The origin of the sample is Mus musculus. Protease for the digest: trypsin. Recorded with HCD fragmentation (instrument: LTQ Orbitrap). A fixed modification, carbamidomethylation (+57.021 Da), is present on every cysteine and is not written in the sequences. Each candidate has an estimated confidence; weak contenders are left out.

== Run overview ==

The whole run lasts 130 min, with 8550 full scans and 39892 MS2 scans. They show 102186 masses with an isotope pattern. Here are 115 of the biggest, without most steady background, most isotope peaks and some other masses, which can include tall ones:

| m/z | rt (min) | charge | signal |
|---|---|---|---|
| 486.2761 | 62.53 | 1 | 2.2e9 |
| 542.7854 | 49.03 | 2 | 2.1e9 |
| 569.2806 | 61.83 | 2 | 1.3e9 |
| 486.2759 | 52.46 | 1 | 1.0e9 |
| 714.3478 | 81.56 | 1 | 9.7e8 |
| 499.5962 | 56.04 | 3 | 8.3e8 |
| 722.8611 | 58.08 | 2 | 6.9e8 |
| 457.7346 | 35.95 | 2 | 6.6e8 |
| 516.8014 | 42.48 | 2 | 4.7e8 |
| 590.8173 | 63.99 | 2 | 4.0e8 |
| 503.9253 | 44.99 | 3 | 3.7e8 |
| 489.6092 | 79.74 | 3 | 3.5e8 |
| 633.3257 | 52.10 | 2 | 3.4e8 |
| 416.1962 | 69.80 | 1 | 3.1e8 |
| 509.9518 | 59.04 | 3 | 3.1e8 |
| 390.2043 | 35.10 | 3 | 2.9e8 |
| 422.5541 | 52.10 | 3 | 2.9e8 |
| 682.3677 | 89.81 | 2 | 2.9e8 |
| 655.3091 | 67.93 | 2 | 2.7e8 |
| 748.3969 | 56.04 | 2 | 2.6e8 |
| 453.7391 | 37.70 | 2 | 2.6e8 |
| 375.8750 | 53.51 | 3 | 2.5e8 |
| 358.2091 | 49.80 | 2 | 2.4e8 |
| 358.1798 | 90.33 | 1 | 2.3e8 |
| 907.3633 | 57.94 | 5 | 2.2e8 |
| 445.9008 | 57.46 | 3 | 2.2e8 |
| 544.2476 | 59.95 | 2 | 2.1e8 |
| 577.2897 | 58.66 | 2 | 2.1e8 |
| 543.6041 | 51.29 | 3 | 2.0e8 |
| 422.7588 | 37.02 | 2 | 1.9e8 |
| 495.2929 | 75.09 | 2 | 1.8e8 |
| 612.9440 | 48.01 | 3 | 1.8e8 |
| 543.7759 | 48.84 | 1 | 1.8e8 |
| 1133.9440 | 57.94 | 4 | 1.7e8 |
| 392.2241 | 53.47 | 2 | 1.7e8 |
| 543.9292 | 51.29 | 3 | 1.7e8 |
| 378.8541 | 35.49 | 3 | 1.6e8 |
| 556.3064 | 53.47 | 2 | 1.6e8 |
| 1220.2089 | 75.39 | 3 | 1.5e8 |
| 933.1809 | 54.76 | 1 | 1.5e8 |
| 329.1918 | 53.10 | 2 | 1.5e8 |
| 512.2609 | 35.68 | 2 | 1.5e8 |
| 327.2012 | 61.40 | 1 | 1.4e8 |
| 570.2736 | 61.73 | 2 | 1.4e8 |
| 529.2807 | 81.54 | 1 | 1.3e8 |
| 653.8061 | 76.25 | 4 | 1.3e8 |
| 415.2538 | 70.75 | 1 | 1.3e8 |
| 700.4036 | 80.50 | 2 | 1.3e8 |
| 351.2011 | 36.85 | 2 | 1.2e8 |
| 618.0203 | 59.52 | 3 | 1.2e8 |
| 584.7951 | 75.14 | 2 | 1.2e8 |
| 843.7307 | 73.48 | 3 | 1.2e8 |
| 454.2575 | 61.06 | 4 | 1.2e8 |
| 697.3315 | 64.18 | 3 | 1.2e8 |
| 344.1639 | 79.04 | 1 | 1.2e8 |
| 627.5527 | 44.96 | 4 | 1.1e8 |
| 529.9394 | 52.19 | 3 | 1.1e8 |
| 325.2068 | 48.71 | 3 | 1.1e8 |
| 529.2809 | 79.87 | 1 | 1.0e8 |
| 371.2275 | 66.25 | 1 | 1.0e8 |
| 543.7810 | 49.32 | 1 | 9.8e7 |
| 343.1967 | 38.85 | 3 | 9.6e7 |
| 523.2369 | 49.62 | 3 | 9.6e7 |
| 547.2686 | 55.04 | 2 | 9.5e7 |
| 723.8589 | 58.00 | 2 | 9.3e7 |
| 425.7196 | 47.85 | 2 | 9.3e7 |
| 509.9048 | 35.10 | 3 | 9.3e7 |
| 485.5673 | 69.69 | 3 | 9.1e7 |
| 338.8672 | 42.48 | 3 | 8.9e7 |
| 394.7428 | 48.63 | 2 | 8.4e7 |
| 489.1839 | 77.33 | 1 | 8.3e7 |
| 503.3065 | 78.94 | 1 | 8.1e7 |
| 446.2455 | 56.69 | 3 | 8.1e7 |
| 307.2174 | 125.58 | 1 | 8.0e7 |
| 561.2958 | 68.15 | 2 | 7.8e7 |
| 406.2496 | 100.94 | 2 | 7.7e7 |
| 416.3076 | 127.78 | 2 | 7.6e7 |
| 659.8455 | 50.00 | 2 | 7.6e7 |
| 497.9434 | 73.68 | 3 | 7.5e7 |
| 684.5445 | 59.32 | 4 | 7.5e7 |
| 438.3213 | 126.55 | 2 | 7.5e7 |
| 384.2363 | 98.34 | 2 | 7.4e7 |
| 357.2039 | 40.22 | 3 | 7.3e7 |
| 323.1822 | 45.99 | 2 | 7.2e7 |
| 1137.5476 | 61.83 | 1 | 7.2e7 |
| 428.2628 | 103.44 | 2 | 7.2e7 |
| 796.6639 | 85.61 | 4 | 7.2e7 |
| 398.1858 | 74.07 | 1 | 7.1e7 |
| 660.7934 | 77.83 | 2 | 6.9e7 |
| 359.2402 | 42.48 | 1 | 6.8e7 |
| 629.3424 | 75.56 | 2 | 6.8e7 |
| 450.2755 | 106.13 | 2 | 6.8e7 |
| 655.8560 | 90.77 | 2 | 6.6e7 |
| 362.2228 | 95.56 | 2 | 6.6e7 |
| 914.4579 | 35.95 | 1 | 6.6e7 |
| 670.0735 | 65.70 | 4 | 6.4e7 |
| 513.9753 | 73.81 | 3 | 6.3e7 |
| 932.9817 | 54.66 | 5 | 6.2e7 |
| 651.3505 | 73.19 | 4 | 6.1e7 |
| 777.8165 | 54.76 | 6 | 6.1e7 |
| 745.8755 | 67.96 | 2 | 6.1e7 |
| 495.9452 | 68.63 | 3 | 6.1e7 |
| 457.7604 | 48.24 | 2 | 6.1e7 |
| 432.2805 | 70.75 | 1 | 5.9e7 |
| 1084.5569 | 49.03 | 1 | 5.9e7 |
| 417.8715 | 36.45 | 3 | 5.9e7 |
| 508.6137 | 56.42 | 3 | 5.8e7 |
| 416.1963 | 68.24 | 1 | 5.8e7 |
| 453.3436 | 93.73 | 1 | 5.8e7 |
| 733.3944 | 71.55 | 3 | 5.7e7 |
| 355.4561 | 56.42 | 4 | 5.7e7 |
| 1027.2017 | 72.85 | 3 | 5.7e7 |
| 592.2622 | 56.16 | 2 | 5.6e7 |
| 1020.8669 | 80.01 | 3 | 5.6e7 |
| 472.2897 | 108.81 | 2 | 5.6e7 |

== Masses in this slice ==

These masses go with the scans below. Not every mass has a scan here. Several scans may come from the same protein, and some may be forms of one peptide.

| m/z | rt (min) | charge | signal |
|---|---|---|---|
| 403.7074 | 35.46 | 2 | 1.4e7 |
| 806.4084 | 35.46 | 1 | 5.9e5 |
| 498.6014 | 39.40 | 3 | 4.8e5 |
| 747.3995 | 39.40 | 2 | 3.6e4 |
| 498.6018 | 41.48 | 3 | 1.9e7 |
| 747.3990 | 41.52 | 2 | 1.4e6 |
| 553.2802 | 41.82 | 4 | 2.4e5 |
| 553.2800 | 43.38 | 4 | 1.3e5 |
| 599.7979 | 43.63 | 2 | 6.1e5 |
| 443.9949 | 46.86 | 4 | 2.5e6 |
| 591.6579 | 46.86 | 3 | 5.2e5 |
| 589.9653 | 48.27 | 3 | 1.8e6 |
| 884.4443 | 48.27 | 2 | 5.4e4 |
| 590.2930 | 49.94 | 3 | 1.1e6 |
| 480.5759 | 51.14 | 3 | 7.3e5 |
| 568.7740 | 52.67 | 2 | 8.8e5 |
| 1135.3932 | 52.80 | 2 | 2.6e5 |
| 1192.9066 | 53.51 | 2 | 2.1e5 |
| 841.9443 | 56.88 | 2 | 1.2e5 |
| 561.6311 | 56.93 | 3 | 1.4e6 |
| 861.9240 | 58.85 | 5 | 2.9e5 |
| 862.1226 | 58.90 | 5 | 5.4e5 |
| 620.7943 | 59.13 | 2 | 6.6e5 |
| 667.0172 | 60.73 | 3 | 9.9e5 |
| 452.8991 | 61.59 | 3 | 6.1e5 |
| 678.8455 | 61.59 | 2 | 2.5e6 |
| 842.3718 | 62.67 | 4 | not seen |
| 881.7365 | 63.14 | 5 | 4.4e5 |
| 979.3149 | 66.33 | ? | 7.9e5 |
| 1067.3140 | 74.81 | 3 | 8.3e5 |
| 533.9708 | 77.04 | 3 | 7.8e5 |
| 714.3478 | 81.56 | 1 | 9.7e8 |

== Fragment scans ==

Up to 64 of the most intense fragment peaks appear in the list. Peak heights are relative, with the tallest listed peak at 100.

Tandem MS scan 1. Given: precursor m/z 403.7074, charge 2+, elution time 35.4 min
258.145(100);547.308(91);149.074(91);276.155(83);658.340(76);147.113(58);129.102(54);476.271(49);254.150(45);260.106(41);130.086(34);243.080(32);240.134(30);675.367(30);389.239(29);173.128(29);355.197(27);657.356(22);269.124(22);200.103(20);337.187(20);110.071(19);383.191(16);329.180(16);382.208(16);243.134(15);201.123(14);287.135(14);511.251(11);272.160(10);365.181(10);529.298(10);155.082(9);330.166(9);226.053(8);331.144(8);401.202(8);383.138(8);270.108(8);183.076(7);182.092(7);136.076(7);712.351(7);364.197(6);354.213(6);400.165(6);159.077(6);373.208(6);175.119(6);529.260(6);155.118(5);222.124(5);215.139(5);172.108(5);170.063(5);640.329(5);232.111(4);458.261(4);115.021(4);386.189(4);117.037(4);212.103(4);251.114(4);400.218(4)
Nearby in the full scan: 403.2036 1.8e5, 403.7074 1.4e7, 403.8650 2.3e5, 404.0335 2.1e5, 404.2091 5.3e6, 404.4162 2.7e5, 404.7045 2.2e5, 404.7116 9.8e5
Best hit: MQASIEK [0.99]
Fragment assignments: 129.102 -> y1-18; 130.086 -> y1-17; 147.113 -> y1; 159.077 -> int(AS); 172.108 -> int(QA-28); 173.128 -> int(SI-28); 200.103 -> int(QA); 201.123 -> int(SI); 215.139 -> int(IE-28); 232.111 -> a2; 243.080 -> b2-17; 243.134 -> int(IE); 254.150 -> int(ASI-18); 258.145 -> y2-18; 260.106 -> b2; 269.124 -> int(QAS-18); 272.160 -> int(ASI); 276.155 -> y2; 287.135 -> int(QAS); 329.180 -> y6-18(2+); 330.166 -> int(SIE); 331.144 -> b3; 389.239 -> y3; 400.165 -> b4-18; 400.218 -> int(QASI); 401.202 -> int(ASIE); 458.261 -> y4-18; 476.271 -> y4; 529.298 -> y5-18; 547.308 -> y5; 657.356 -> y6-18; 658.340 -> y6-17; 675.367 -> y6

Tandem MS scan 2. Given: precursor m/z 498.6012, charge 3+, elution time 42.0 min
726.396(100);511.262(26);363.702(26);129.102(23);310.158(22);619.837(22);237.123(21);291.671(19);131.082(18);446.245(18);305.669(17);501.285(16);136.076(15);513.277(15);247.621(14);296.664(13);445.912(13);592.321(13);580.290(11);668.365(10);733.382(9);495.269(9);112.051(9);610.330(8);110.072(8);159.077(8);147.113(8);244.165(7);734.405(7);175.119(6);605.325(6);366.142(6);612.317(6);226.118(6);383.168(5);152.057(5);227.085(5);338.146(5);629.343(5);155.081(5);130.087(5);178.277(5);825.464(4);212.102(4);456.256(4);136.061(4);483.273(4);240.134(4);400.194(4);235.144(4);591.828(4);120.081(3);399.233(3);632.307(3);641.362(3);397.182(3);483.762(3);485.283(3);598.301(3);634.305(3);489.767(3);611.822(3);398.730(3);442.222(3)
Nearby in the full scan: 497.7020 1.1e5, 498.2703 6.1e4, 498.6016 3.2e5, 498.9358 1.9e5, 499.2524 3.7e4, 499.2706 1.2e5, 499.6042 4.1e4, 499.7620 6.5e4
Best hit: SAPGGGNKVPQK[+226.0776]K [0.90]
Fragment assignments: 129.102 -> y1-18; 130.087 -> y1-17; 131.082 -> a2; 147.113 -> y1; 159.077 -> b2; 212.102 -> int(PGG); 226.118 -> int(APG); 363.702 -> y4(2+); 383.168 -> int(PGGGN); 399.233 -> int(GNKV); 445.912 -> y11(3+); 446.245 -> y11(3+) M+1; 483.273 -> y2-18; 501.285 -> y2; 511.262 -> int(PGGGNK); 580.290 -> int(PQK[+226.0776]); 612.317 -> y3-17; 619.837 -> y10(2+); 629.343 -> y3; 668.365 -> y11(2+); 726.396 -> y4; 825.464 -> y5

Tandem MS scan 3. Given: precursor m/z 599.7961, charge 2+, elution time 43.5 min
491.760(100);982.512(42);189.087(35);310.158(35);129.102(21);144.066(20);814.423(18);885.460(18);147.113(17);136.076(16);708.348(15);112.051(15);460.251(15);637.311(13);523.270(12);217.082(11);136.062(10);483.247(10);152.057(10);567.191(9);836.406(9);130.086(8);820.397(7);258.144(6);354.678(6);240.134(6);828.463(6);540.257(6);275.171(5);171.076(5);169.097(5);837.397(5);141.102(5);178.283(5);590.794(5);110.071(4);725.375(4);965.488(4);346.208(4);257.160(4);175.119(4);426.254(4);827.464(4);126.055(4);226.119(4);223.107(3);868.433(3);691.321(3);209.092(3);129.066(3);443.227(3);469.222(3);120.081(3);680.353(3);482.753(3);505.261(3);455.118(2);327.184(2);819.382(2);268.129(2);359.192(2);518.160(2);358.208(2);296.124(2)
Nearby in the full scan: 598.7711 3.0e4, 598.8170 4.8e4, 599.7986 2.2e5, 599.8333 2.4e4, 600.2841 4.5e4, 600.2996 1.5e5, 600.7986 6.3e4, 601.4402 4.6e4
Best hit: DTPAK[+226.0776]NAQK [0.90]
Fragment assignments: 129.102 -> y1-18; 130.086 -> y1-17; 141.102 -> int(PA-28); 147.113 -> y1; 169.097 -> int(PA); 189.087 -> a2; 217.082 -> b2; 257.160 -> y2-18; 258.144 -> y2-17; 275.171 -> y2; 296.124 -> b3-18; 346.208 -> y3; 460.251 -> y4; 469.222 -> int(K[+226.0776]N); 483.247 -> y7-17(2+); 491.760 -> y7(2+); 523.270 -> int(PAK[+226.0776]); 540.257 -> int(AK[+226.0776]N); 590.794 -> precursor-18(2+); 637.311 -> int(PAK[+226.0776]N); 708.348 -> int(PAK[+226.0776]NA); 814.423 -> y5; 836.406 -> int(PAK[+226.0776]NAQ); 868.433 -> y6-17; 885.460 -> y6; 965.488 -> y7-17; 982.512 -> y7

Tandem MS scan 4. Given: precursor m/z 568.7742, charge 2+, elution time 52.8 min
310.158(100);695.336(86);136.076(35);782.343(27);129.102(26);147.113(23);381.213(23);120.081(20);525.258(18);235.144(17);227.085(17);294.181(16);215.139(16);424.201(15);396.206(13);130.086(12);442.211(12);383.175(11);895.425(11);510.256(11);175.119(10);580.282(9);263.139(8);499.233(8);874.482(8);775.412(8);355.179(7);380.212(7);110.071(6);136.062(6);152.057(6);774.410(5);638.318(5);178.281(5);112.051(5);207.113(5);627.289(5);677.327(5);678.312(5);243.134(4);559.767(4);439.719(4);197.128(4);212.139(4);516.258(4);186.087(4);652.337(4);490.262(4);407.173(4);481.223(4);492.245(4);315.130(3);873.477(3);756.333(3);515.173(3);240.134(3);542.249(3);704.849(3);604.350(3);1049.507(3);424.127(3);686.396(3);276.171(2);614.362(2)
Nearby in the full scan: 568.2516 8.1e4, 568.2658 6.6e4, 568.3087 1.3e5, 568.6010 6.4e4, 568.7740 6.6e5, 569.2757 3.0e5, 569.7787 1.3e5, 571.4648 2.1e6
Best hit: SK[+226.0776]GQESFK [0.90]
Fragment assignments: 120.081 -> imm. F; 129.102 -> y1-18; 130.086 -> y1-17; 147.113 -> y1; 276.171 -> y2-18; 294.181 -> y2; 315.130 -> int(GQE); 381.213 -> y3; 424.201 -> b2-18; 442.211 -> b2; 481.223 -> b3-18; 492.245 -> y4-18; 499.233 -> b3; 510.256 -> y4; 525.258 -> y7(2+); 559.767 -> precursor-18(2+); 627.289 -> b4; 638.318 -> y5; 677.327 -> y6-18; 678.312 -> y6-17; 695.336 -> y6; 756.333 -> b5; 1049.507 -> y7

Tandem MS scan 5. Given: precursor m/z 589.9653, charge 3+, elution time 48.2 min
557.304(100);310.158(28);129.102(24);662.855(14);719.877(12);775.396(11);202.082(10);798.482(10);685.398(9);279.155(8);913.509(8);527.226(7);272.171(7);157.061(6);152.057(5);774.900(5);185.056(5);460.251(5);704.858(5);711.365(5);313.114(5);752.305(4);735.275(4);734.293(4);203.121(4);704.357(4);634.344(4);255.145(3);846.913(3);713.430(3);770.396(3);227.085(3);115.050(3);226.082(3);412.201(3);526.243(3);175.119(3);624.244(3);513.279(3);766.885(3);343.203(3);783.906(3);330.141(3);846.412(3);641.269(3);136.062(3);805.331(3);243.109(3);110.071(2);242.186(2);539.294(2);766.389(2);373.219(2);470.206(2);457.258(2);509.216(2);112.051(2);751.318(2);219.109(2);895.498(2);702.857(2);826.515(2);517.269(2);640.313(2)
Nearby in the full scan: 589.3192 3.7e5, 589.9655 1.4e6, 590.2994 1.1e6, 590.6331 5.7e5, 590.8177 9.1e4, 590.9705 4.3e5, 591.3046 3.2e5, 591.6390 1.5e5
Best hit: SNQNGK[+226.0776]DLKPSTPR [0.90]
Fragment assignments: 175.119 -> y1; 185.056 -> b2-17; 202.082 -> b2; 242.186 -> int(LK); 243.109 -> int(NQ); 255.145 -> y2-17; 272.171 -> y2; 279.155 -> y5(2+); 313.114 -> b3-17; 330.141 -> b3; 343.203 -> y6(2+); 373.219 -> y3; 412.201 -> int(GK[+226.0776]); 457.258 -> y8(2+); 460.251 -> y4; 470.206 -> int(K[+226.0776]D); 526.243 -> int(NGK[+226.0776]); 527.226 -> int(GK[+226.0776]D); 539.294 -> y5-18; 557.304 -> y5; 634.344 -> y9(2+); 640.313 -> int(GK[+226.0776]DL); 641.269 -> int(NGK[+226.0776]D); 662.855 -> y10(2+); 685.398 -> y6; 711.365 -> y11-17(2+); 719.877 -> y11(2+); 774.900 -> y12-18(2+); 775.396 -> y12-17(2+); 783.906 -> y12(2+); 798.482 -> y7; 895.498 -> y8-18; 913.509 -> y8

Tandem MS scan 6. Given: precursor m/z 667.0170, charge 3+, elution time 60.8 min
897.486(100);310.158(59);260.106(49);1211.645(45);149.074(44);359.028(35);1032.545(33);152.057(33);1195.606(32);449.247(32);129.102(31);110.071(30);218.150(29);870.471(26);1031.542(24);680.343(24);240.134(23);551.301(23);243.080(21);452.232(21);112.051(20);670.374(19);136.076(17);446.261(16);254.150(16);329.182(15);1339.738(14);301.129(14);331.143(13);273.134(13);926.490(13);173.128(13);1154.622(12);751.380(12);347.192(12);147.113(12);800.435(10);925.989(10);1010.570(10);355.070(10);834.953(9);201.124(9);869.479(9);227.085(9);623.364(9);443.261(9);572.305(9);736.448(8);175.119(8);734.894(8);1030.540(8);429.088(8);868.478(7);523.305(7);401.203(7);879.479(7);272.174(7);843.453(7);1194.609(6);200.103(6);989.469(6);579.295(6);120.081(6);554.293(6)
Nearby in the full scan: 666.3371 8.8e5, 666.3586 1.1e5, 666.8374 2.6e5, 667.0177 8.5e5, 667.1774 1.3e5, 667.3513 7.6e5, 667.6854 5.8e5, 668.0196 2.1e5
Compared with scan 1, this peptide measures about 1192.63 Da heavier. Recurring here: that scan's b2, b3 and y1.
Best hit: MQASIEKGGSLPK[+226.0776]VEAK [0.90]
Fragment assignments: 129.102 -> y1-18; 147.113 -> y1; 200.103 -> int(QA); 201.124 -> y2-17; 218.150 -> y2; 243.080 -> b2-17; 260.106 -> b2; 329.182 -> y3-18; 331.143 -> b3; 347.192 -> y3; 401.203 -> int(ASIE); 446.261 -> y4; 449.247 -> y6(2+); 452.232 -> int(PK[+226.0776]); 551.301 -> int(PK[+226.0776]V); 670.374 -> y11(2+); 680.343 -> int(PK[+226.0776]VE); 734.894 -> y12(2+); 751.380 -> int(PK[+226.0776]VEA); 800.435 -> y5; 834.953 -> y14(2+); 870.471 -> y15(2+); 879.479 -> y6-18; 897.486 -> y6; 925.989 -> y16-17(2+); 926.490 -> y16-17(2+) M+1; 989.469 -> b10; 1010.570 -> y7; 1154.622 -> y9; 1194.609 -> y10-17; 1211.645 -> y10; 1339.738 -> y11

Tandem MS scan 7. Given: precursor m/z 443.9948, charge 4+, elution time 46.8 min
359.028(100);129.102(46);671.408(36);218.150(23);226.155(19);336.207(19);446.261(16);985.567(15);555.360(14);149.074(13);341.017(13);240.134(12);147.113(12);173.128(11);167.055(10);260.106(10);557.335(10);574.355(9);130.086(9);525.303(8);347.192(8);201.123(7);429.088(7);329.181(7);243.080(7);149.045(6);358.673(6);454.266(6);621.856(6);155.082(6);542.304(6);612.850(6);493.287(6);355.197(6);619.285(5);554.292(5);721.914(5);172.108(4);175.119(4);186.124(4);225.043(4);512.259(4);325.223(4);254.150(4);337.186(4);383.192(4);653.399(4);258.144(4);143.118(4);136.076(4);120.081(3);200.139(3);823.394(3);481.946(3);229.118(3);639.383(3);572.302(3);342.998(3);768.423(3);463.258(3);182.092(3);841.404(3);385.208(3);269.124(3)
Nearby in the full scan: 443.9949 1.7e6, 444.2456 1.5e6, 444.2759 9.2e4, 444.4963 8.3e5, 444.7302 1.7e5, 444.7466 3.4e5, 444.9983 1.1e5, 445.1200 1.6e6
Against scan 6, this peptide measures about 226.08 Da lighter. The peaks in common include scan 6's b2, y1, y2, y3 and y4. Shifted by that mass, divided by the ion's charge: scan 6's y5 to 574.355, y6 to 671.408, y6(2+) to 336.207, y10 to 985.567, y11(2+) to 557.335.
Best hit: MQASIEKGGSLPKVEAK [0.99]
Fragment assignments: 129.102 -> y1-18; 130.086 -> y1-17; 147.113 -> y1; 200.139 -> y2-18; 201.123 -> y2-17; 218.150 -> y2; 240.134 -> int(GSL-18); 243.080 -> b2-17; 258.144 -> int(GSL); 260.106 -> b2; 325.223 -> int(PKV); 329.181 -> y3-18; 336.207 -> y6(2+); 347.192 -> y3; 355.197 -> int(GSLP); 446.261 -> y4; 454.266 -> int(PKVE); 493.287 -> y10(2+); 525.303 -> int(PKVEA); 557.335 -> y11(2+); 574.355 -> y5; 612.850 -> y12-18(2+); 621.856 -> y12(2+); 653.399 -> y6-18; 671.408 -> y6; 721.914 -> y14(2+); 985.567 -> y10

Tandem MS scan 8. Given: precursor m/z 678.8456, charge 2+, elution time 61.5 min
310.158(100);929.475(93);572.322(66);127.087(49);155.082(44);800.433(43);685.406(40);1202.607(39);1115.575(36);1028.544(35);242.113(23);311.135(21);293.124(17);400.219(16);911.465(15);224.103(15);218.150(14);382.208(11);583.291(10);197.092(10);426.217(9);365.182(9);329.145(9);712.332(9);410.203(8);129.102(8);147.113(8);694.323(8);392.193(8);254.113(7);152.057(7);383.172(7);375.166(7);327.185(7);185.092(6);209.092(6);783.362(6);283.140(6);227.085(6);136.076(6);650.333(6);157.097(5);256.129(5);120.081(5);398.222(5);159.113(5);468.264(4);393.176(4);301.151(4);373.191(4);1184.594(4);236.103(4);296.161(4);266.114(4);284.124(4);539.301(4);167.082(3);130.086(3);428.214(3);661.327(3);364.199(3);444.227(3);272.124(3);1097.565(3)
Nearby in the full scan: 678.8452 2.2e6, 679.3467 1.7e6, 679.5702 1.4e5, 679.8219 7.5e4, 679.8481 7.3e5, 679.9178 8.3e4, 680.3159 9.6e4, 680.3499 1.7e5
Best hit: GPSSVEDIK[+226.0776]AK [0.90]
Fragment assignments: 127.087 -> a2; 129.102 -> y1-18; 130.086 -> y1-17; 147.113 -> y1; 155.082 -> b2; 157.097 -> int(PS-28); 167.082 -> int(PS-18); 185.092 -> int(PS); 218.150 -> y2; 224.103 -> b3-18; 242.113 -> b3; 254.113 -> int(PSS-18); 272.124 -> int(PSS); 301.151 -> a4; 311.135 -> b4-18; 329.145 -> b4; 398.222 -> int(K[+226.0776]A-28); 400.219 -> a5; 410.203 -> b5-18; 426.217 -> int(K[+226.0776]A); 428.214 -> b5; 468.264 -> int(IK[+226.0776]); 539.301 -> int(IK[+226.0776]A); 572.322 -> y3; 583.291 -> int(DIK[+226.0776]); 650.333 -> y10(2+); 685.406 -> y4; 712.332 -> int(EDIK[+226.0776]); 800.433 -> y5; 911.465 -> y6-18; 929.475 -> y6; 1028.544 -> y7; 1097.565 -> y8-18; 1115.575 -> y8; 1184.594 -> y9-18; 1202.607 -> y9

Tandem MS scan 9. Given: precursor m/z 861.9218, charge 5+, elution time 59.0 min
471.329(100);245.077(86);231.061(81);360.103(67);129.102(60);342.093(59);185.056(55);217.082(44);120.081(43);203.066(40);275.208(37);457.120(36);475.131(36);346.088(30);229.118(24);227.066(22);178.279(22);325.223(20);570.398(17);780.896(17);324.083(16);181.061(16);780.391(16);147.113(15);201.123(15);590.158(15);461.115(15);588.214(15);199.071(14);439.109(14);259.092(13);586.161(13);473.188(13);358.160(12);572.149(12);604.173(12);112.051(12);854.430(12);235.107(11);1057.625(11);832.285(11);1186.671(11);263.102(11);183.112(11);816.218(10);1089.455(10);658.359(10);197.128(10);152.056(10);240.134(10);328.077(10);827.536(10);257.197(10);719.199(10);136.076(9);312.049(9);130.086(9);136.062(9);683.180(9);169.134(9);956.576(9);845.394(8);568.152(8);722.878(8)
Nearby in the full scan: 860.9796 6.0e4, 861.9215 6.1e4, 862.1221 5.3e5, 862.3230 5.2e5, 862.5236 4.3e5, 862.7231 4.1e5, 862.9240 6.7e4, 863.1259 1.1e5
Best hit: LDEDDEDDDEDDEDDEDDDDDDFDEEETEEKVPVKK [0.90]
Fragment assignments: 120.081 -> imm. F; 129.102 -> y1-18; 130.086 -> y1-17; 147.113 -> y1; 201.123 -> a2; 229.118 -> b2; 257.197 -> y2-18; 275.208 -> y2; 325.223 -> int(KVP); 342.093 -> int(DED-18); 346.088 -> int(DDD); 358.160 -> b3; 360.103 -> int(DED); 461.115 -> int(DDDD); 471.329 -> y4; 473.188 -> b4; 475.131 -> int(DEDD); 570.398 -> y5; 588.214 -> b5; 658.359 -> y11(2+); 722.878 -> y12(2+); 780.391 -> y13(2+); 780.896 -> y13(2+) M+1; 827.536 -> y7; 832.285 -> b7; 956.576 -> y8; 1057.625 -> y9; 1186.671 -> y10

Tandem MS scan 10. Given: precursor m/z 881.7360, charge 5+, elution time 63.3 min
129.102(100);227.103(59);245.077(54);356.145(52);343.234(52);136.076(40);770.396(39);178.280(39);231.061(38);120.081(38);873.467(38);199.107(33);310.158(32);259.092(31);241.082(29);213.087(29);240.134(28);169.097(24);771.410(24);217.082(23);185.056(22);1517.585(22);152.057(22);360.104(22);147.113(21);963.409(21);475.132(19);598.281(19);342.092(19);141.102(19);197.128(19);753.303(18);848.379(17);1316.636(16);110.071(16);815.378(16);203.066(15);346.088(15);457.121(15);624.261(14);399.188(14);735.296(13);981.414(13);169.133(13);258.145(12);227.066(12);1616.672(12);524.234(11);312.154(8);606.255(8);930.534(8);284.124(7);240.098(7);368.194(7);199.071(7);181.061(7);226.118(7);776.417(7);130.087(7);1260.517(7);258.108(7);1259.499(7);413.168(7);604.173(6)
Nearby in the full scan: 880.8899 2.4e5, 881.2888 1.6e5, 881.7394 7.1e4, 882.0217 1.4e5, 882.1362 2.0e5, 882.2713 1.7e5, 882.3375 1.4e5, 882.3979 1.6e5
Best hit: VKLDEDDEDDDEDDEDDEDDDDDDFDEEETEEKVPVK [0.60]
Fragment assignments: 120.081 -> imm. F; 129.102 -> y1-18; 130.087 -> y1-17; 147.113 -> y1; 343.234 -> y3; 399.188 -> b7-18(2+); 815.378 -> b7; 1316.636 -> y11

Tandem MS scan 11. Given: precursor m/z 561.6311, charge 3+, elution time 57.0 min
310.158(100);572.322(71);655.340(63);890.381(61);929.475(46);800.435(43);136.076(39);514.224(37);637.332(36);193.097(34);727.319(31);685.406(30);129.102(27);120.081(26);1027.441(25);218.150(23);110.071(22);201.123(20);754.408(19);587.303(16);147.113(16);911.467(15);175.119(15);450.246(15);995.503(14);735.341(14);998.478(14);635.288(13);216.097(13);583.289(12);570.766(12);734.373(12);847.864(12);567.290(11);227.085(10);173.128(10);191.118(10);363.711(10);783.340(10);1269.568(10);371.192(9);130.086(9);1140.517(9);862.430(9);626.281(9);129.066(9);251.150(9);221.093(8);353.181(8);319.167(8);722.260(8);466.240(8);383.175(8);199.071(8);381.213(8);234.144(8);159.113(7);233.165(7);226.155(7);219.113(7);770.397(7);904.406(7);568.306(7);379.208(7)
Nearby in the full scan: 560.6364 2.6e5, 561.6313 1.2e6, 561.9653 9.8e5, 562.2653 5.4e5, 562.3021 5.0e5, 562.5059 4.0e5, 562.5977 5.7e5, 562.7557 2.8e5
Compared with scan 8, the neutral mass is about 326.19 Da heavier. Shared peaks include that scan's y1, y2, y3, y4, y5 and y6. Shifted by that mass: scan 8's b3 to 568.306 (b6 here), b4 to 655.340 (b7 here), b5 to 754.408 (b8 here).
Best hit: TPKGPSSVEDIK[+226.0776]AK [0.90]
Fragment assignments: 129.102 -> y1-18; 130.086 -> y1-17; 147.113 -> y1; 201.123 -> y2-17; 218.150 -> y2; 319.167 -> b7-18(2+); 371.192 -> int(PSSV); 568.306 -> b6; 572.322 -> y3; 583.289 -> int(DIK[+226.0776]); 637.332 -> b7-18; 655.340 -> b7; 685.406 -> y4; 734.373 -> y12-17(2+); 754.408 -> b8; 800.435 -> y5; 911.467 -> y6-18; 929.475 -> y6; 998.478 -> b10

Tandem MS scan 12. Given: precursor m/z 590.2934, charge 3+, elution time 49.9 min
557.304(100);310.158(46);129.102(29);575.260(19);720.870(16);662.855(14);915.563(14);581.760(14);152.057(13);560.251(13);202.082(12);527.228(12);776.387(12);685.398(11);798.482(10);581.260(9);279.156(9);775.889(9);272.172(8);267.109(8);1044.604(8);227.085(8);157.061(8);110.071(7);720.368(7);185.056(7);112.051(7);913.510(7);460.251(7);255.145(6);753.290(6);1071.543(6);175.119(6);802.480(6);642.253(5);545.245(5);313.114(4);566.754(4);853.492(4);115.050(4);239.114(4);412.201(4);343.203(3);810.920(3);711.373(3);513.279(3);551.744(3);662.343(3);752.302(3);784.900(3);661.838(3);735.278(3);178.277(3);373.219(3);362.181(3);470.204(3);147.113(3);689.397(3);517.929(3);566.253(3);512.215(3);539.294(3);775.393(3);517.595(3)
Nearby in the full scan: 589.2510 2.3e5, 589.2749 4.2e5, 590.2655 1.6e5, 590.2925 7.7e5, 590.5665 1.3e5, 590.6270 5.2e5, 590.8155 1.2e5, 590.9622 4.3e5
Relative to scan 5, the neutral mass is about 0.98 Da heavier. The peaks in common include that scan's y4, y5, y5(2+), y6, y6(2+), y7, y8 and y10(2+). Moved by the same mass, divided by the ion's charge: that scan's y11(2+) to 720.368.
Best hit: SNQN[+0.9840]GK[+226.0776]DLKPSTPR [0.90]
Fragment assignments: 175.119 -> y1; 185.056 -> b2-17; 202.082 -> b2; 255.145 -> y2-17; 272.172 -> y2; 279.156 -> y5(2+); 313.114 -> b3-17; 343.203 -> y6(2+); 373.219 -> y3; 412.201 -> int(GK[+226.0776]); 460.251 -> y4; 470.204 -> int(K[+226.0776]D); 527.228 -> int(N[+0.9840]GK[+226.0776]); 539.294 -> y5-18; 557.304 -> y5; 642.253 -> int(N[+0.9840]GK[+226.0776]D); 662.855 -> y10(2+); 685.398 -> y6; 720.368 -> y11(2+); 775.393 -> y12-18(2+); 775.889 -> y12-17(2+); 776.387 -> y12-17(2+) M+1; 798.482 -> y7; 913.510 -> y8

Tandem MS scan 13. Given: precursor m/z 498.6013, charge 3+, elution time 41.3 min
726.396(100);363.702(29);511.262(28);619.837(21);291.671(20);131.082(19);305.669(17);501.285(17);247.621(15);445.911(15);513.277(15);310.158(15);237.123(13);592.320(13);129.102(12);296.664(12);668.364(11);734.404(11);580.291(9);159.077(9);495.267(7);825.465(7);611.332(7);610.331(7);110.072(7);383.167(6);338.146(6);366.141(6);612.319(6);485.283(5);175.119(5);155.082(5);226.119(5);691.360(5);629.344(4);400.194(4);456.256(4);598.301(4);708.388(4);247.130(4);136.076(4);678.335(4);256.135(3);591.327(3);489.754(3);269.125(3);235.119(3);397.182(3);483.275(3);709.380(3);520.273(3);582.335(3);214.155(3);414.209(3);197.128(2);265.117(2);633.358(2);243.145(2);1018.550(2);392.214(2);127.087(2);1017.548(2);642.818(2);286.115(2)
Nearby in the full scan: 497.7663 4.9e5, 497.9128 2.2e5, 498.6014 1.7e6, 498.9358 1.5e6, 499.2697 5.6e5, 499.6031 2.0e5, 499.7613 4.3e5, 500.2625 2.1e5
Same precursor as scan 2. Recurring here: that scan's y2, y3, y4, y4(2+), y5, y10(2+), y11(2+) and y11(3+).
Best hit: SAPGGGNKVPQK[+226.0776]K [0.85]
Fragment assignments: 127.087 -> int(PG-28); 129.102 -> y1-18; 131.082 -> a2; 155.082 -> int(PG); 159.077 -> b2; 197.128 -> int(VP); 226.119 -> int(PQ); 243.145 -> int(NK); 269.125 -> int(PGGG); 286.115 -> int(GGGN); 363.702 -> y4(2+); 383.167 -> int(PGGGN); 445.911 -> y11(3+); 483.275 -> y2-18; 501.285 -> y2; 511.262 -> int(PGGGNK); 580.291 -> int(PQK[+226.0776]); 591.327 -> y9(2+); 611.332 -> y3-18; 612.319 -> y3-17; 619.837 -> y10(2+); 629.344 -> y3; 668.364 -> y11(2+); 708.388 -> y4-18; 726.396 -> y4; 825.465 -> y5

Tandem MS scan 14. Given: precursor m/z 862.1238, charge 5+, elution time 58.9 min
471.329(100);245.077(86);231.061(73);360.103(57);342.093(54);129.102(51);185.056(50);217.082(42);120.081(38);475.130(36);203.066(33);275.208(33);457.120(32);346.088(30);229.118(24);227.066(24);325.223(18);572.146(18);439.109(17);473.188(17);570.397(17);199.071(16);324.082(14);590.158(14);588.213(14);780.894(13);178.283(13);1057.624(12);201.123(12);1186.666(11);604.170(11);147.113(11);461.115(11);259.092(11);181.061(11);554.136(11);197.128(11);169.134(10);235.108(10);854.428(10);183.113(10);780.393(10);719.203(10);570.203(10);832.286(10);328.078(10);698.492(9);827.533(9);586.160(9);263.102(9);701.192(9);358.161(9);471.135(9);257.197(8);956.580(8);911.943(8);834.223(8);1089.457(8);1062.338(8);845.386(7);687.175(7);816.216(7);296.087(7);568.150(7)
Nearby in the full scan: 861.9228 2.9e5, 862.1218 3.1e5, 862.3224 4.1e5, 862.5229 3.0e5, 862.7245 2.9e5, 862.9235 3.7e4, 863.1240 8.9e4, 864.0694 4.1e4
Best hit: LDEDDEDDDEDDEDDEDDDDDDFDEEETEEKVPVKK as its M+1 isotope [0.90]
Fragment assignments: 120.081 -> imm. F; 129.102 -> y1-18; 147.113 -> y1; 201.123 -> a2; 229.118 -> b2; 257.197 -> y2-18; 275.208 -> y2; 325.223 -> int(KVP); 342.093 -> int(DED-18); 346.088 -> int(DDD); 358.161 -> b3; 360.103 -> int(DED); 461.115 -> int(DDDD); 471.329 -> y4; 473.188 -> b4; 475.130 -> int(DEDD); 570.203 -> b5-18; 570.397 -> y5; 588.213 -> b5; 698.492 -> y6; 780.393 -> y13(2+); 780.894 -> y13(2+) M+1; 827.533 -> y7; 832.286 -> b7; 956.580 -> y8; 1057.624 -> y9; 1062.338 -> b9; 1186.666 -> y10

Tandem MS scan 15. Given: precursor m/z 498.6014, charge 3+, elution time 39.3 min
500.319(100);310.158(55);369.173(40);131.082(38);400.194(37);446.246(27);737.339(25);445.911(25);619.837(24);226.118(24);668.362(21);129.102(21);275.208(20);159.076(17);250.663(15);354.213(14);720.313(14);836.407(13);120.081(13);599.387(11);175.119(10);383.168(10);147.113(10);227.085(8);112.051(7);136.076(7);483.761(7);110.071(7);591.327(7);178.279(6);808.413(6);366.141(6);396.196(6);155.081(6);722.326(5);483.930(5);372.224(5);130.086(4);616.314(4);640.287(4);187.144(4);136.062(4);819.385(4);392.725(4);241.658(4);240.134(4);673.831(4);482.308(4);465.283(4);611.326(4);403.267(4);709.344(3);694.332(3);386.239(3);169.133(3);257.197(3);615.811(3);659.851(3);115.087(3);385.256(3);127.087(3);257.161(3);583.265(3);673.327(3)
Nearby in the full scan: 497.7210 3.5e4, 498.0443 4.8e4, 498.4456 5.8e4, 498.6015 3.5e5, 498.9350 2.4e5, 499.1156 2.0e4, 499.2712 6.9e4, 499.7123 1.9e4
The same precursor as scan 13, but 2 min earlier. A modification may sit on another residue here, which would move the fragments between the two sites. The peaks in common include scan 13's b2, y9(2+), y10(2+), y11(2+) and y11(3+).
Best hit: SAPGGGNK[+226.0776]VPQKK [0.90]
Fragment assignments: 129.102 -> y1-18; 130.086 -> y1-17; 131.082 -> a2; 147.113 -> y1; 159.076 -> b2; 226.118 -> int(APG); 250.663 -> y4(2+); 257.197 -> y2-18; 275.208 -> y2; 354.213 -> int(PQK); 383.168 -> int(PGGGN); 385.256 -> y3-18; 386.239 -> y3-17; 403.267 -> y3; 445.911 -> y11(3+); 446.246 -> y11(3+) M+1; 482.308 -> y4-18; 500.319 -> y4; 583.265 -> int(GGNK[+226.0776]); 591.327 -> y9(2+); 599.387 -> y5; 611.326 -> y10-17(2+); 619.837 -> y10(2+); 659.851 -> y11-17(2+); 668.362 -> y11(2+); 737.339 -> int(PGGGNK[+226.0776])

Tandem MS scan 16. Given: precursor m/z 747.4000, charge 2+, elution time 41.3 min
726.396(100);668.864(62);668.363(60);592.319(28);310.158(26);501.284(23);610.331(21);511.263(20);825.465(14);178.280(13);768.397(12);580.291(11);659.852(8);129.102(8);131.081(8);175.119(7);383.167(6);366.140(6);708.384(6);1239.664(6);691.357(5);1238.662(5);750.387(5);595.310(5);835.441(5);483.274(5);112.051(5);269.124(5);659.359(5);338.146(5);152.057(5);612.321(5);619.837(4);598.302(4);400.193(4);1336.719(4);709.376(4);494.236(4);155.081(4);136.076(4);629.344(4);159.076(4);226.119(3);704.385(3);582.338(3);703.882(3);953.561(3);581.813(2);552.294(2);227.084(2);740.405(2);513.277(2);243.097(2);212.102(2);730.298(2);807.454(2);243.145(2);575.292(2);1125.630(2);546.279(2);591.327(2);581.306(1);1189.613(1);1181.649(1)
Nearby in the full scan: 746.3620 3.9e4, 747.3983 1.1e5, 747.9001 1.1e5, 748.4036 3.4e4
The same neutral mass as scan 15, in a different charge state, but 2 min later. A modification may sit on another residue here, which would move the fragments between the two sites. Shared peaks include that scan's b2, y9(2+), y10(2+) and y11(2+).
Best hit: SAPGGGNKVPQK[+226.0776]K [0.90]
Fragment assignments: 129.102 -> y1-18; 131.081 -> a2; 155.081 -> int(PG); 159.076 -> b2; 212.102 -> int(PGG); 226.119 -> int(PQ); 243.145 -> int(NK); 269.124 -> int(PGGG); 383.167 -> int(PGGGN); 483.274 -> y2-18; 501.284 -> y2; 511.263 -> int(PGGGNK); 580.291 -> int(PQK[+226.0776]); 591.327 -> y9(2+); 612.321 -> y3-17; 619.837 -> y10(2+); 629.344 -> y3; 659.852 -> y11-17(2+); 668.363 -> y11(2+); 668.864 -> y11(2+) M+1; 703.882 -> y12(2+); 704.385 -> y12(2+) M+1; 708.384 -> y4-18; 709.376 -> y4-17; 726.396 -> y4; 740.405 -> a9; 750.387 -> b9-18; 768.397 -> b9; 825.465 -> y5; 953.561 -> y6; 1181.649 -> y9; 1238.662 -> y10; 1239.664 -> y10 M+1

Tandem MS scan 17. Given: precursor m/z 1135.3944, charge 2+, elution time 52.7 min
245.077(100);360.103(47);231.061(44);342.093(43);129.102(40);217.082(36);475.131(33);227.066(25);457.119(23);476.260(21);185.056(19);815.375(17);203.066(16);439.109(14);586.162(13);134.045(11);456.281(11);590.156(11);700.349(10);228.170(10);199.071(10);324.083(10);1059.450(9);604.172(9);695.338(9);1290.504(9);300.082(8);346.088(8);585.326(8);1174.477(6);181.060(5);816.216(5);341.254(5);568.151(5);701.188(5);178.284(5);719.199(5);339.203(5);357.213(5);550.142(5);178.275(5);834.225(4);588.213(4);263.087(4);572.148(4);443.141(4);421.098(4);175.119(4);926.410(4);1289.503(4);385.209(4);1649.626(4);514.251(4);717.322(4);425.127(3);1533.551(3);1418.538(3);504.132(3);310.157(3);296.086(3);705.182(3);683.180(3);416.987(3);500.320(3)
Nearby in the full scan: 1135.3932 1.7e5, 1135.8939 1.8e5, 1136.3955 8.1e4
Best hit: VKLDEDDEDDDEDDEDDED [0.99]
Fragment assignments: 134.045 -> y1; 228.170 -> b2; 245.077 -> y2-18; 263.087 -> y2; 341.254 -> b3; 346.088 -> int(DDD); 357.213 -> int(KLD); 360.103 -> y3-18; 456.281 -> b4; 475.131 -> y4-18; 585.326 -> b5; 604.172 -> y5-18; 700.349 -> b6; 719.199 -> y6-18; 815.375 -> b7; 834.225 -> y7-18; 926.410 -> b8-18; 1059.450 -> b9; 1174.477 -> b10; 1289.503 -> b11; 1418.538 -> b12; 1533.551 -> b13

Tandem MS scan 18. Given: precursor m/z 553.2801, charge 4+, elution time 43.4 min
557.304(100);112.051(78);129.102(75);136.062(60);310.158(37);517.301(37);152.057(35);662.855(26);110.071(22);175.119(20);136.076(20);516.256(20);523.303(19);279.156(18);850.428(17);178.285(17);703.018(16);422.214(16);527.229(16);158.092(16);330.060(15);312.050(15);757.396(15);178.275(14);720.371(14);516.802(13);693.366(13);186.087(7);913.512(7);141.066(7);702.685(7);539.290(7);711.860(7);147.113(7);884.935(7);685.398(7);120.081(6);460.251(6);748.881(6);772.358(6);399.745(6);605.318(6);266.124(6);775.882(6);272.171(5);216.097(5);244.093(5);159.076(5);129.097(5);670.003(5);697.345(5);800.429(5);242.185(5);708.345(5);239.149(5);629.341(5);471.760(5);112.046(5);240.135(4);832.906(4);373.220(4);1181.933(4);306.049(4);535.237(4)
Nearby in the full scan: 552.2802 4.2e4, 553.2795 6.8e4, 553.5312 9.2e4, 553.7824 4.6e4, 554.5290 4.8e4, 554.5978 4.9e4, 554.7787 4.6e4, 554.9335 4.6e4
Best hit: NAQKSNQN[+0.9840]GK[+226.0776]DLKPSTPR [0.35]
Fragment assignments: 158.092 -> a2; 175.119 -> y1; 186.087 -> b2; 272.171 -> y2; 279.156 -> y5(2+); 373.220 -> y3; 399.745 -> y7(2+); 460.251 -> y4; 527.229 -> int(N[+0.9840]GK[+226.0776]); 539.290 -> y5-18; 557.304 -> y5; 662.855 -> y10(2+); 685.398 -> y6; 711.860 -> y11-17(2+); 720.371 -> y11(2+); 775.882 -> y12-17(2+); 832.906 -> y13-17(2+); 884.935 -> y14(2+); 913.512 -> y8

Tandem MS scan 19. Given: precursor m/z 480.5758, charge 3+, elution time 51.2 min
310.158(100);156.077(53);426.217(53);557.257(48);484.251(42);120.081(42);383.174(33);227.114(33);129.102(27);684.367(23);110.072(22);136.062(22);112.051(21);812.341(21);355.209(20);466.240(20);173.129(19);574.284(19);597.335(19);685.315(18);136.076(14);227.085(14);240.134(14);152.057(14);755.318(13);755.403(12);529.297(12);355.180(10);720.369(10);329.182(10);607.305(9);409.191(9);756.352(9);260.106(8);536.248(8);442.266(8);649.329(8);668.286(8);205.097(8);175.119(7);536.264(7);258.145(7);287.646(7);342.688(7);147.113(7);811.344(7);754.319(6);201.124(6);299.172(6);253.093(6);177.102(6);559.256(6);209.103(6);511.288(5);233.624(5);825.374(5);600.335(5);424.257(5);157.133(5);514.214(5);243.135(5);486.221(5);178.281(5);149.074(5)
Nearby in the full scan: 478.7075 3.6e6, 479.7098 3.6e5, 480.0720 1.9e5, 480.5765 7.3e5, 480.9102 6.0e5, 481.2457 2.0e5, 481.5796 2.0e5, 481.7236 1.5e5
Best hit: AK[+226.0776]MQASIEKAH [0.70]
Fragment assignments: 110.072 -> imm. H; 156.077 -> y1; 173.129 -> int(SI-28); 201.124 -> int(SI); 205.097 -> b2-17(2+); 209.103 -> y2-18; 227.114 -> y2; 233.624 -> y4-18(2+); 240.134 -> int(EK-18); 243.135 -> int(IE); 258.145 -> int(EK); 260.106 -> int(MQ); 299.172 -> y5(2+); 329.182 -> int(EKA); 342.688 -> y6(2+); 355.209 -> y3; 409.191 -> b2-17; 426.217 -> b2; 442.266 -> int(IEKA); 466.240 -> y4-18; 484.251 -> y4; 486.221 -> int(K[+226.0776]M); 557.257 -> b3; 597.335 -> y5; 607.305 -> b9(2+); 668.286 -> b4-17; 684.367 -> y6; 685.315 -> b4; 755.403 -> y7; 756.352 -> b5; 825.374 -> b6-18

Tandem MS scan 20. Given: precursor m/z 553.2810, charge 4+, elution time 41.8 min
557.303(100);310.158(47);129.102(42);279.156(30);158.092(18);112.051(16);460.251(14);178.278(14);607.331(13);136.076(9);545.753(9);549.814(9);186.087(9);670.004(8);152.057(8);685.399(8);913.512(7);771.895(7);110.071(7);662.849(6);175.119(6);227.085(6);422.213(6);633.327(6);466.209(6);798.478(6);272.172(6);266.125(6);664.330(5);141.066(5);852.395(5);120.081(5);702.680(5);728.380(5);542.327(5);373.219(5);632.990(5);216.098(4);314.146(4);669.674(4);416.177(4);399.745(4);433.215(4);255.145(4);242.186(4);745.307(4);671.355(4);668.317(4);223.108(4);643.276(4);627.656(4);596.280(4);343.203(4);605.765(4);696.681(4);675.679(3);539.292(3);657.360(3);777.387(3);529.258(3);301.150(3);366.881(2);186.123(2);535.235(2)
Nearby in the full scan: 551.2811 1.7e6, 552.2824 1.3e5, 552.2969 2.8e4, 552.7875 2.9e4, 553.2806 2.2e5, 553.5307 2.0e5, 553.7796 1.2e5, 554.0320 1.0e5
Best hit: NAQK[+226.0776]SNQN[+0.9840]GKDLKPSTPR [0.40]
Fragment assignments: 158.092 -> a2; 175.119 -> y1; 186.087 -> b2; 186.123 -> int(GK); 242.186 -> int(LK); 255.145 -> y2-17; 272.172 -> y2; 279.156 -> y5(2+); 301.150 -> int(N[+0.9840]GK); 314.146 -> b3; 343.203 -> y6(2+); 366.881 -> y10(3+); 373.219 -> y3; 399.745 -> y7(2+); 416.177 -> int(N[+0.9840]GKD); 460.251 -> y4; 539.292 -> y5-18; 549.814 -> y10(2+); 557.303 -> y5; 607.331 -> y11(2+); 632.990 -> y15(3+); 633.327 -> y15(3+) M+1; 662.849 -> y12-17(2+); 668.317 -> b4; 671.355 -> y12(2+); 675.679 -> y16(3+); 685.399 -> y6; 728.380 -> y13(2+); 771.895 -> y14(2+); 798.478 -> y7; 913.512 -> y8

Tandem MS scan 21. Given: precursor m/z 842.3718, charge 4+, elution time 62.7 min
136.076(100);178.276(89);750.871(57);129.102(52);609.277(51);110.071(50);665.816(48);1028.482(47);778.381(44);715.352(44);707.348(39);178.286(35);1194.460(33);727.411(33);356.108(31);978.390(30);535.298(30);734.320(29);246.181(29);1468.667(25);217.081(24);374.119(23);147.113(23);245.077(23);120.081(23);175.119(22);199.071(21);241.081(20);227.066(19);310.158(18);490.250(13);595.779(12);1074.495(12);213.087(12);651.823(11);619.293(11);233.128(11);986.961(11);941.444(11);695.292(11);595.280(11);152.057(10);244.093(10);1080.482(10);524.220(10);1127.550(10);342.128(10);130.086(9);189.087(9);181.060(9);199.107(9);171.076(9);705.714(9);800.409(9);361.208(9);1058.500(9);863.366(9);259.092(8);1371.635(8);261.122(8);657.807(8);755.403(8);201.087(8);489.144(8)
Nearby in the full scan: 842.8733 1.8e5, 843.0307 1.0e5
Best hit: CGSGPVHISGQHLVAVEEDAESEDEDEEDVK [0.99]
Fragment assignments: 110.071 -> imm. H; 129.102 -> y1-18; 130.086 -> y1-17; 147.113 -> y1; 246.181 -> y2; 356.108 -> int(EED-18); 361.208 -> y3; 374.119 -> int(EED); 489.144 -> int(EDED); 490.250 -> y4; 609.277 -> b12(2+); 619.293 -> y5; 665.816 -> b13(2+); 695.292 -> b7; 715.352 -> b14(2+); 734.320 -> y6; 750.871 -> b15(2+); 800.409 -> b16(2+); 863.366 -> y7; 978.390 -> y8; 986.961 -> b19(2+); 1080.482 -> b11; 1194.460 -> y10

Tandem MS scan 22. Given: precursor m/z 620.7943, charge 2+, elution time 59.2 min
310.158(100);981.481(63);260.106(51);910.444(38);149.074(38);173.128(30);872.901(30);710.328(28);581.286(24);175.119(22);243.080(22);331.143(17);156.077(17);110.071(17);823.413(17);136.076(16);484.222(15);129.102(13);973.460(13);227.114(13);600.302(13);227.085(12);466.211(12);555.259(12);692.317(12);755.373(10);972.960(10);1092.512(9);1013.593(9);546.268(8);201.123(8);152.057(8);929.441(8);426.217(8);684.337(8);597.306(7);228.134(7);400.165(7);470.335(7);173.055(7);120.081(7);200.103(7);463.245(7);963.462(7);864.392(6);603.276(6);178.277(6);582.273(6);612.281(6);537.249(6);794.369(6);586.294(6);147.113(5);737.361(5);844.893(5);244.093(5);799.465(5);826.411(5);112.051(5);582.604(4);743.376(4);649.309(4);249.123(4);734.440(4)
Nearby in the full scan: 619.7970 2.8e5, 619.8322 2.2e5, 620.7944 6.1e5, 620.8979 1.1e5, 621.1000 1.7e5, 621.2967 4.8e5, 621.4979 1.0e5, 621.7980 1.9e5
Compared with scan 1, this peptide measures about 434.17 Da heavier. Recurring here: that scan's b2 and b3. Shifted by that mass: scan 1's y1 to 581.286 (y3 here), y2 to 710.328 (y4 here), y3 to 823.413 (y5 here), y4 to 910.444 (y6 here), y5 to 981.481 (y7 here).
Best hit: MQASIEK[+226.0776]AH [0.90]
Fragment assignments: 110.071 -> imm. H; 156.077 -> y1; 227.114 -> y2; 243.080 -> b2-17; 260.106 -> b2; 331.143 -> b3; 400.165 -> b4-18; 537.249 -> int(EK[+226.0776]A-18); 546.268 -> y8-18(2+); 555.259 -> int(EK[+226.0776]A); 581.286 -> y3; 597.306 -> int(IEK[+226.0776]); 612.281 -> precursor-17(2+); 684.337 -> int(SIEK[+226.0776]); 692.317 -> y4-18; 710.328 -> y4; 823.413 -> y5; 910.444 -> y6; 963.462 -> y7-18; 981.481 -> y7; 1092.512 -> y8-17

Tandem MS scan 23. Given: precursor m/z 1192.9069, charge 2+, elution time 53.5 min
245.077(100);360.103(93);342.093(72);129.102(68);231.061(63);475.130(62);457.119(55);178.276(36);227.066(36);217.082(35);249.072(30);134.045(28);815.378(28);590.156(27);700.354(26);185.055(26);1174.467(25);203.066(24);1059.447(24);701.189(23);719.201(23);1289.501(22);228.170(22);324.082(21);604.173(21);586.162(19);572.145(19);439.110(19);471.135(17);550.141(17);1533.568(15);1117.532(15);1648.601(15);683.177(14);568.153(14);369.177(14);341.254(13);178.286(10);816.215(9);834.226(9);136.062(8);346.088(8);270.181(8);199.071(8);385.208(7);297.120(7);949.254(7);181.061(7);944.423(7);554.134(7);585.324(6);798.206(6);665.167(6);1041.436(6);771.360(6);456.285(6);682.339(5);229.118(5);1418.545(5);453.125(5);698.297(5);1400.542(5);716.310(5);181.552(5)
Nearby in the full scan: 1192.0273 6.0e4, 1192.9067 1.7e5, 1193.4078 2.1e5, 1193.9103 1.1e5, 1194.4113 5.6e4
Against scan 17, this peptide measures about 115.03 Da heavier. Shared peaks include that scan's b6, b7, b9, b10, b11, b12, b13 and y1.
Best hit: VKLDEDDEDDDEDDEDDEDD [0.99]
Fragment assignments: 134.045 -> y1; 217.082 -> int(DE-28); 227.066 -> int(DE-18); 228.170 -> b2; 229.118 -> int(LD); 231.061 -> y2-18; 245.077 -> int(DE); 249.072 -> y2; 341.254 -> b3; 346.088 -> int(DDD); 360.103 -> y3-18; 456.285 -> b4; 475.130 -> y4-18; 585.324 -> b5; 590.156 -> y5-18; 682.339 -> b6-18; 700.354 -> b6; 719.201 -> y6-18; 815.378 -> b7; 834.226 -> y7-18; 944.423 -> b8; 949.254 -> y8-18; 1041.436 -> b9-18; 1059.447 -> b9; 1174.467 -> b10; 1289.501 -> b11; 1400.542 -> b12-18; 1418.545 -> b12; 1533.568 -> b13; 1648.601 -> b14

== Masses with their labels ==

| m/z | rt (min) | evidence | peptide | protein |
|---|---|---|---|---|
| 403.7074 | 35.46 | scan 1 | MQASIEK | Npm1 |
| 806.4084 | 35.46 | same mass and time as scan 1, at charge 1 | MQASIEK | Npm1 |
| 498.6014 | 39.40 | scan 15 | SAPGGGNK[+226.0776]VPQKK | Npm1 |
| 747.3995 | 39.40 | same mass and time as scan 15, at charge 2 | SAPGGGNK[+226.0776]VPQKK | Npm1 |
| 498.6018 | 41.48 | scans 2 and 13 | SAPGGGNKVPQK[+226.0776]K | Npm1 |
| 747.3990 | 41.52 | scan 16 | SAPGGGNKVPQK[+226.0776]K | Npm1 |
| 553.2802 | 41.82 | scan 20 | NAQK[+226.0776]SNQN[+0.9840]GKDLKPSTPR (only a guess) | Npm1, if the peptide is right |
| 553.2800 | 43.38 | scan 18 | NAQKSNQN[+0.9840]GK[+226.0776]DLKPSTPR (only a guess) | Npm1, if the peptide is right |
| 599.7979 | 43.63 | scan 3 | DTPAK[+226.0776]NAQK | Npm1 |
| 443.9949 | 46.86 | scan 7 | MQASIEKGGSLPKVEAK | Npm1 |
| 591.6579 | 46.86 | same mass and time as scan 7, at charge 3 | MQASIEKGGSLPKVEAK | Npm1 |
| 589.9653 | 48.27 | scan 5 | SNQNGK[+226.0776]DLKPSTPR | Npm1 |
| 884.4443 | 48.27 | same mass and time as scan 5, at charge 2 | SNQNGK[+226.0776]DLKPSTPR | Npm1 |
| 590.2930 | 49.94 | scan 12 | SNQN[+0.9840]GK[+226.0776]DLKPSTPR | Npm1 |
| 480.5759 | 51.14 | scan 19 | AK[+226.0776]MQASIEKAH (uncertain) | a variant or close relative of Npm1, if the peptide is right |
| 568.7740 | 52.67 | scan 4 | SK[+226.0776]GQESFK | Npm1 |
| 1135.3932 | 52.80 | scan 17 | VKLDEDDEDDDEDDEDDED | Npm1 |
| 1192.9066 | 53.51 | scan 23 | VKLDEDDEDDDEDDEDDEDD | Npm1 |
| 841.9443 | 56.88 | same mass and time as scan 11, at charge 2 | TPKGPSSVEDIK[+226.0776]AK | Npm1 |
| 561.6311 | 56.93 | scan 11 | TPKGPSSVEDIK[+226.0776]AK | Npm1 |
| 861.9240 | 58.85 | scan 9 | LDEDDEDDDEDDEDDEDDDDDDFDEEETEEKVPVKK | Npm1 |
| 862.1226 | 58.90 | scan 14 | LDEDDEDDDEDDEDDEDDDDDDFDEEETEEKVPVKK as its M+1 isotope | Npm1 |
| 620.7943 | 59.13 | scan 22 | MQASIEK[+226.0776]AH | a variant or close relative of Npm1 |
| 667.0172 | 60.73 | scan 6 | MQASIEKGGSLPK[+226.0776]VEAK | Npm1 |
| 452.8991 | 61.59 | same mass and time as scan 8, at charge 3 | GPSSVEDIK[+226.0776]AK | Npm1 |
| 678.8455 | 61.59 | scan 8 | GPSSVEDIK[+226.0776]AK | Npm1 |
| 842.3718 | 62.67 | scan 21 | CGSGPVHISGQHLVAVEEDAESEDEDEEDVK | Npm1 |
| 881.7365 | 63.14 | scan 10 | VKLDEDDEDDDEDDEDDEDDDDDDFDEEETEEKVPVK (uncertain) | Npm1, if the peptide is right |
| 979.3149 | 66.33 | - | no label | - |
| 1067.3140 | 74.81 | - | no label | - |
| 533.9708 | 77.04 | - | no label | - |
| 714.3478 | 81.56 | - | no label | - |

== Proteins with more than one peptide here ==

- Scans 1, 2, 3, 4, 5, 6, 7, 8, 9, 11, 12, 13, 14, 15, 16, 17, 21, 22 and 23: 13 peptides of Nucleophosmin (Npm1, Q61937) or of its close relatives. Scans 10, 18, 19 and 20 may belong here too.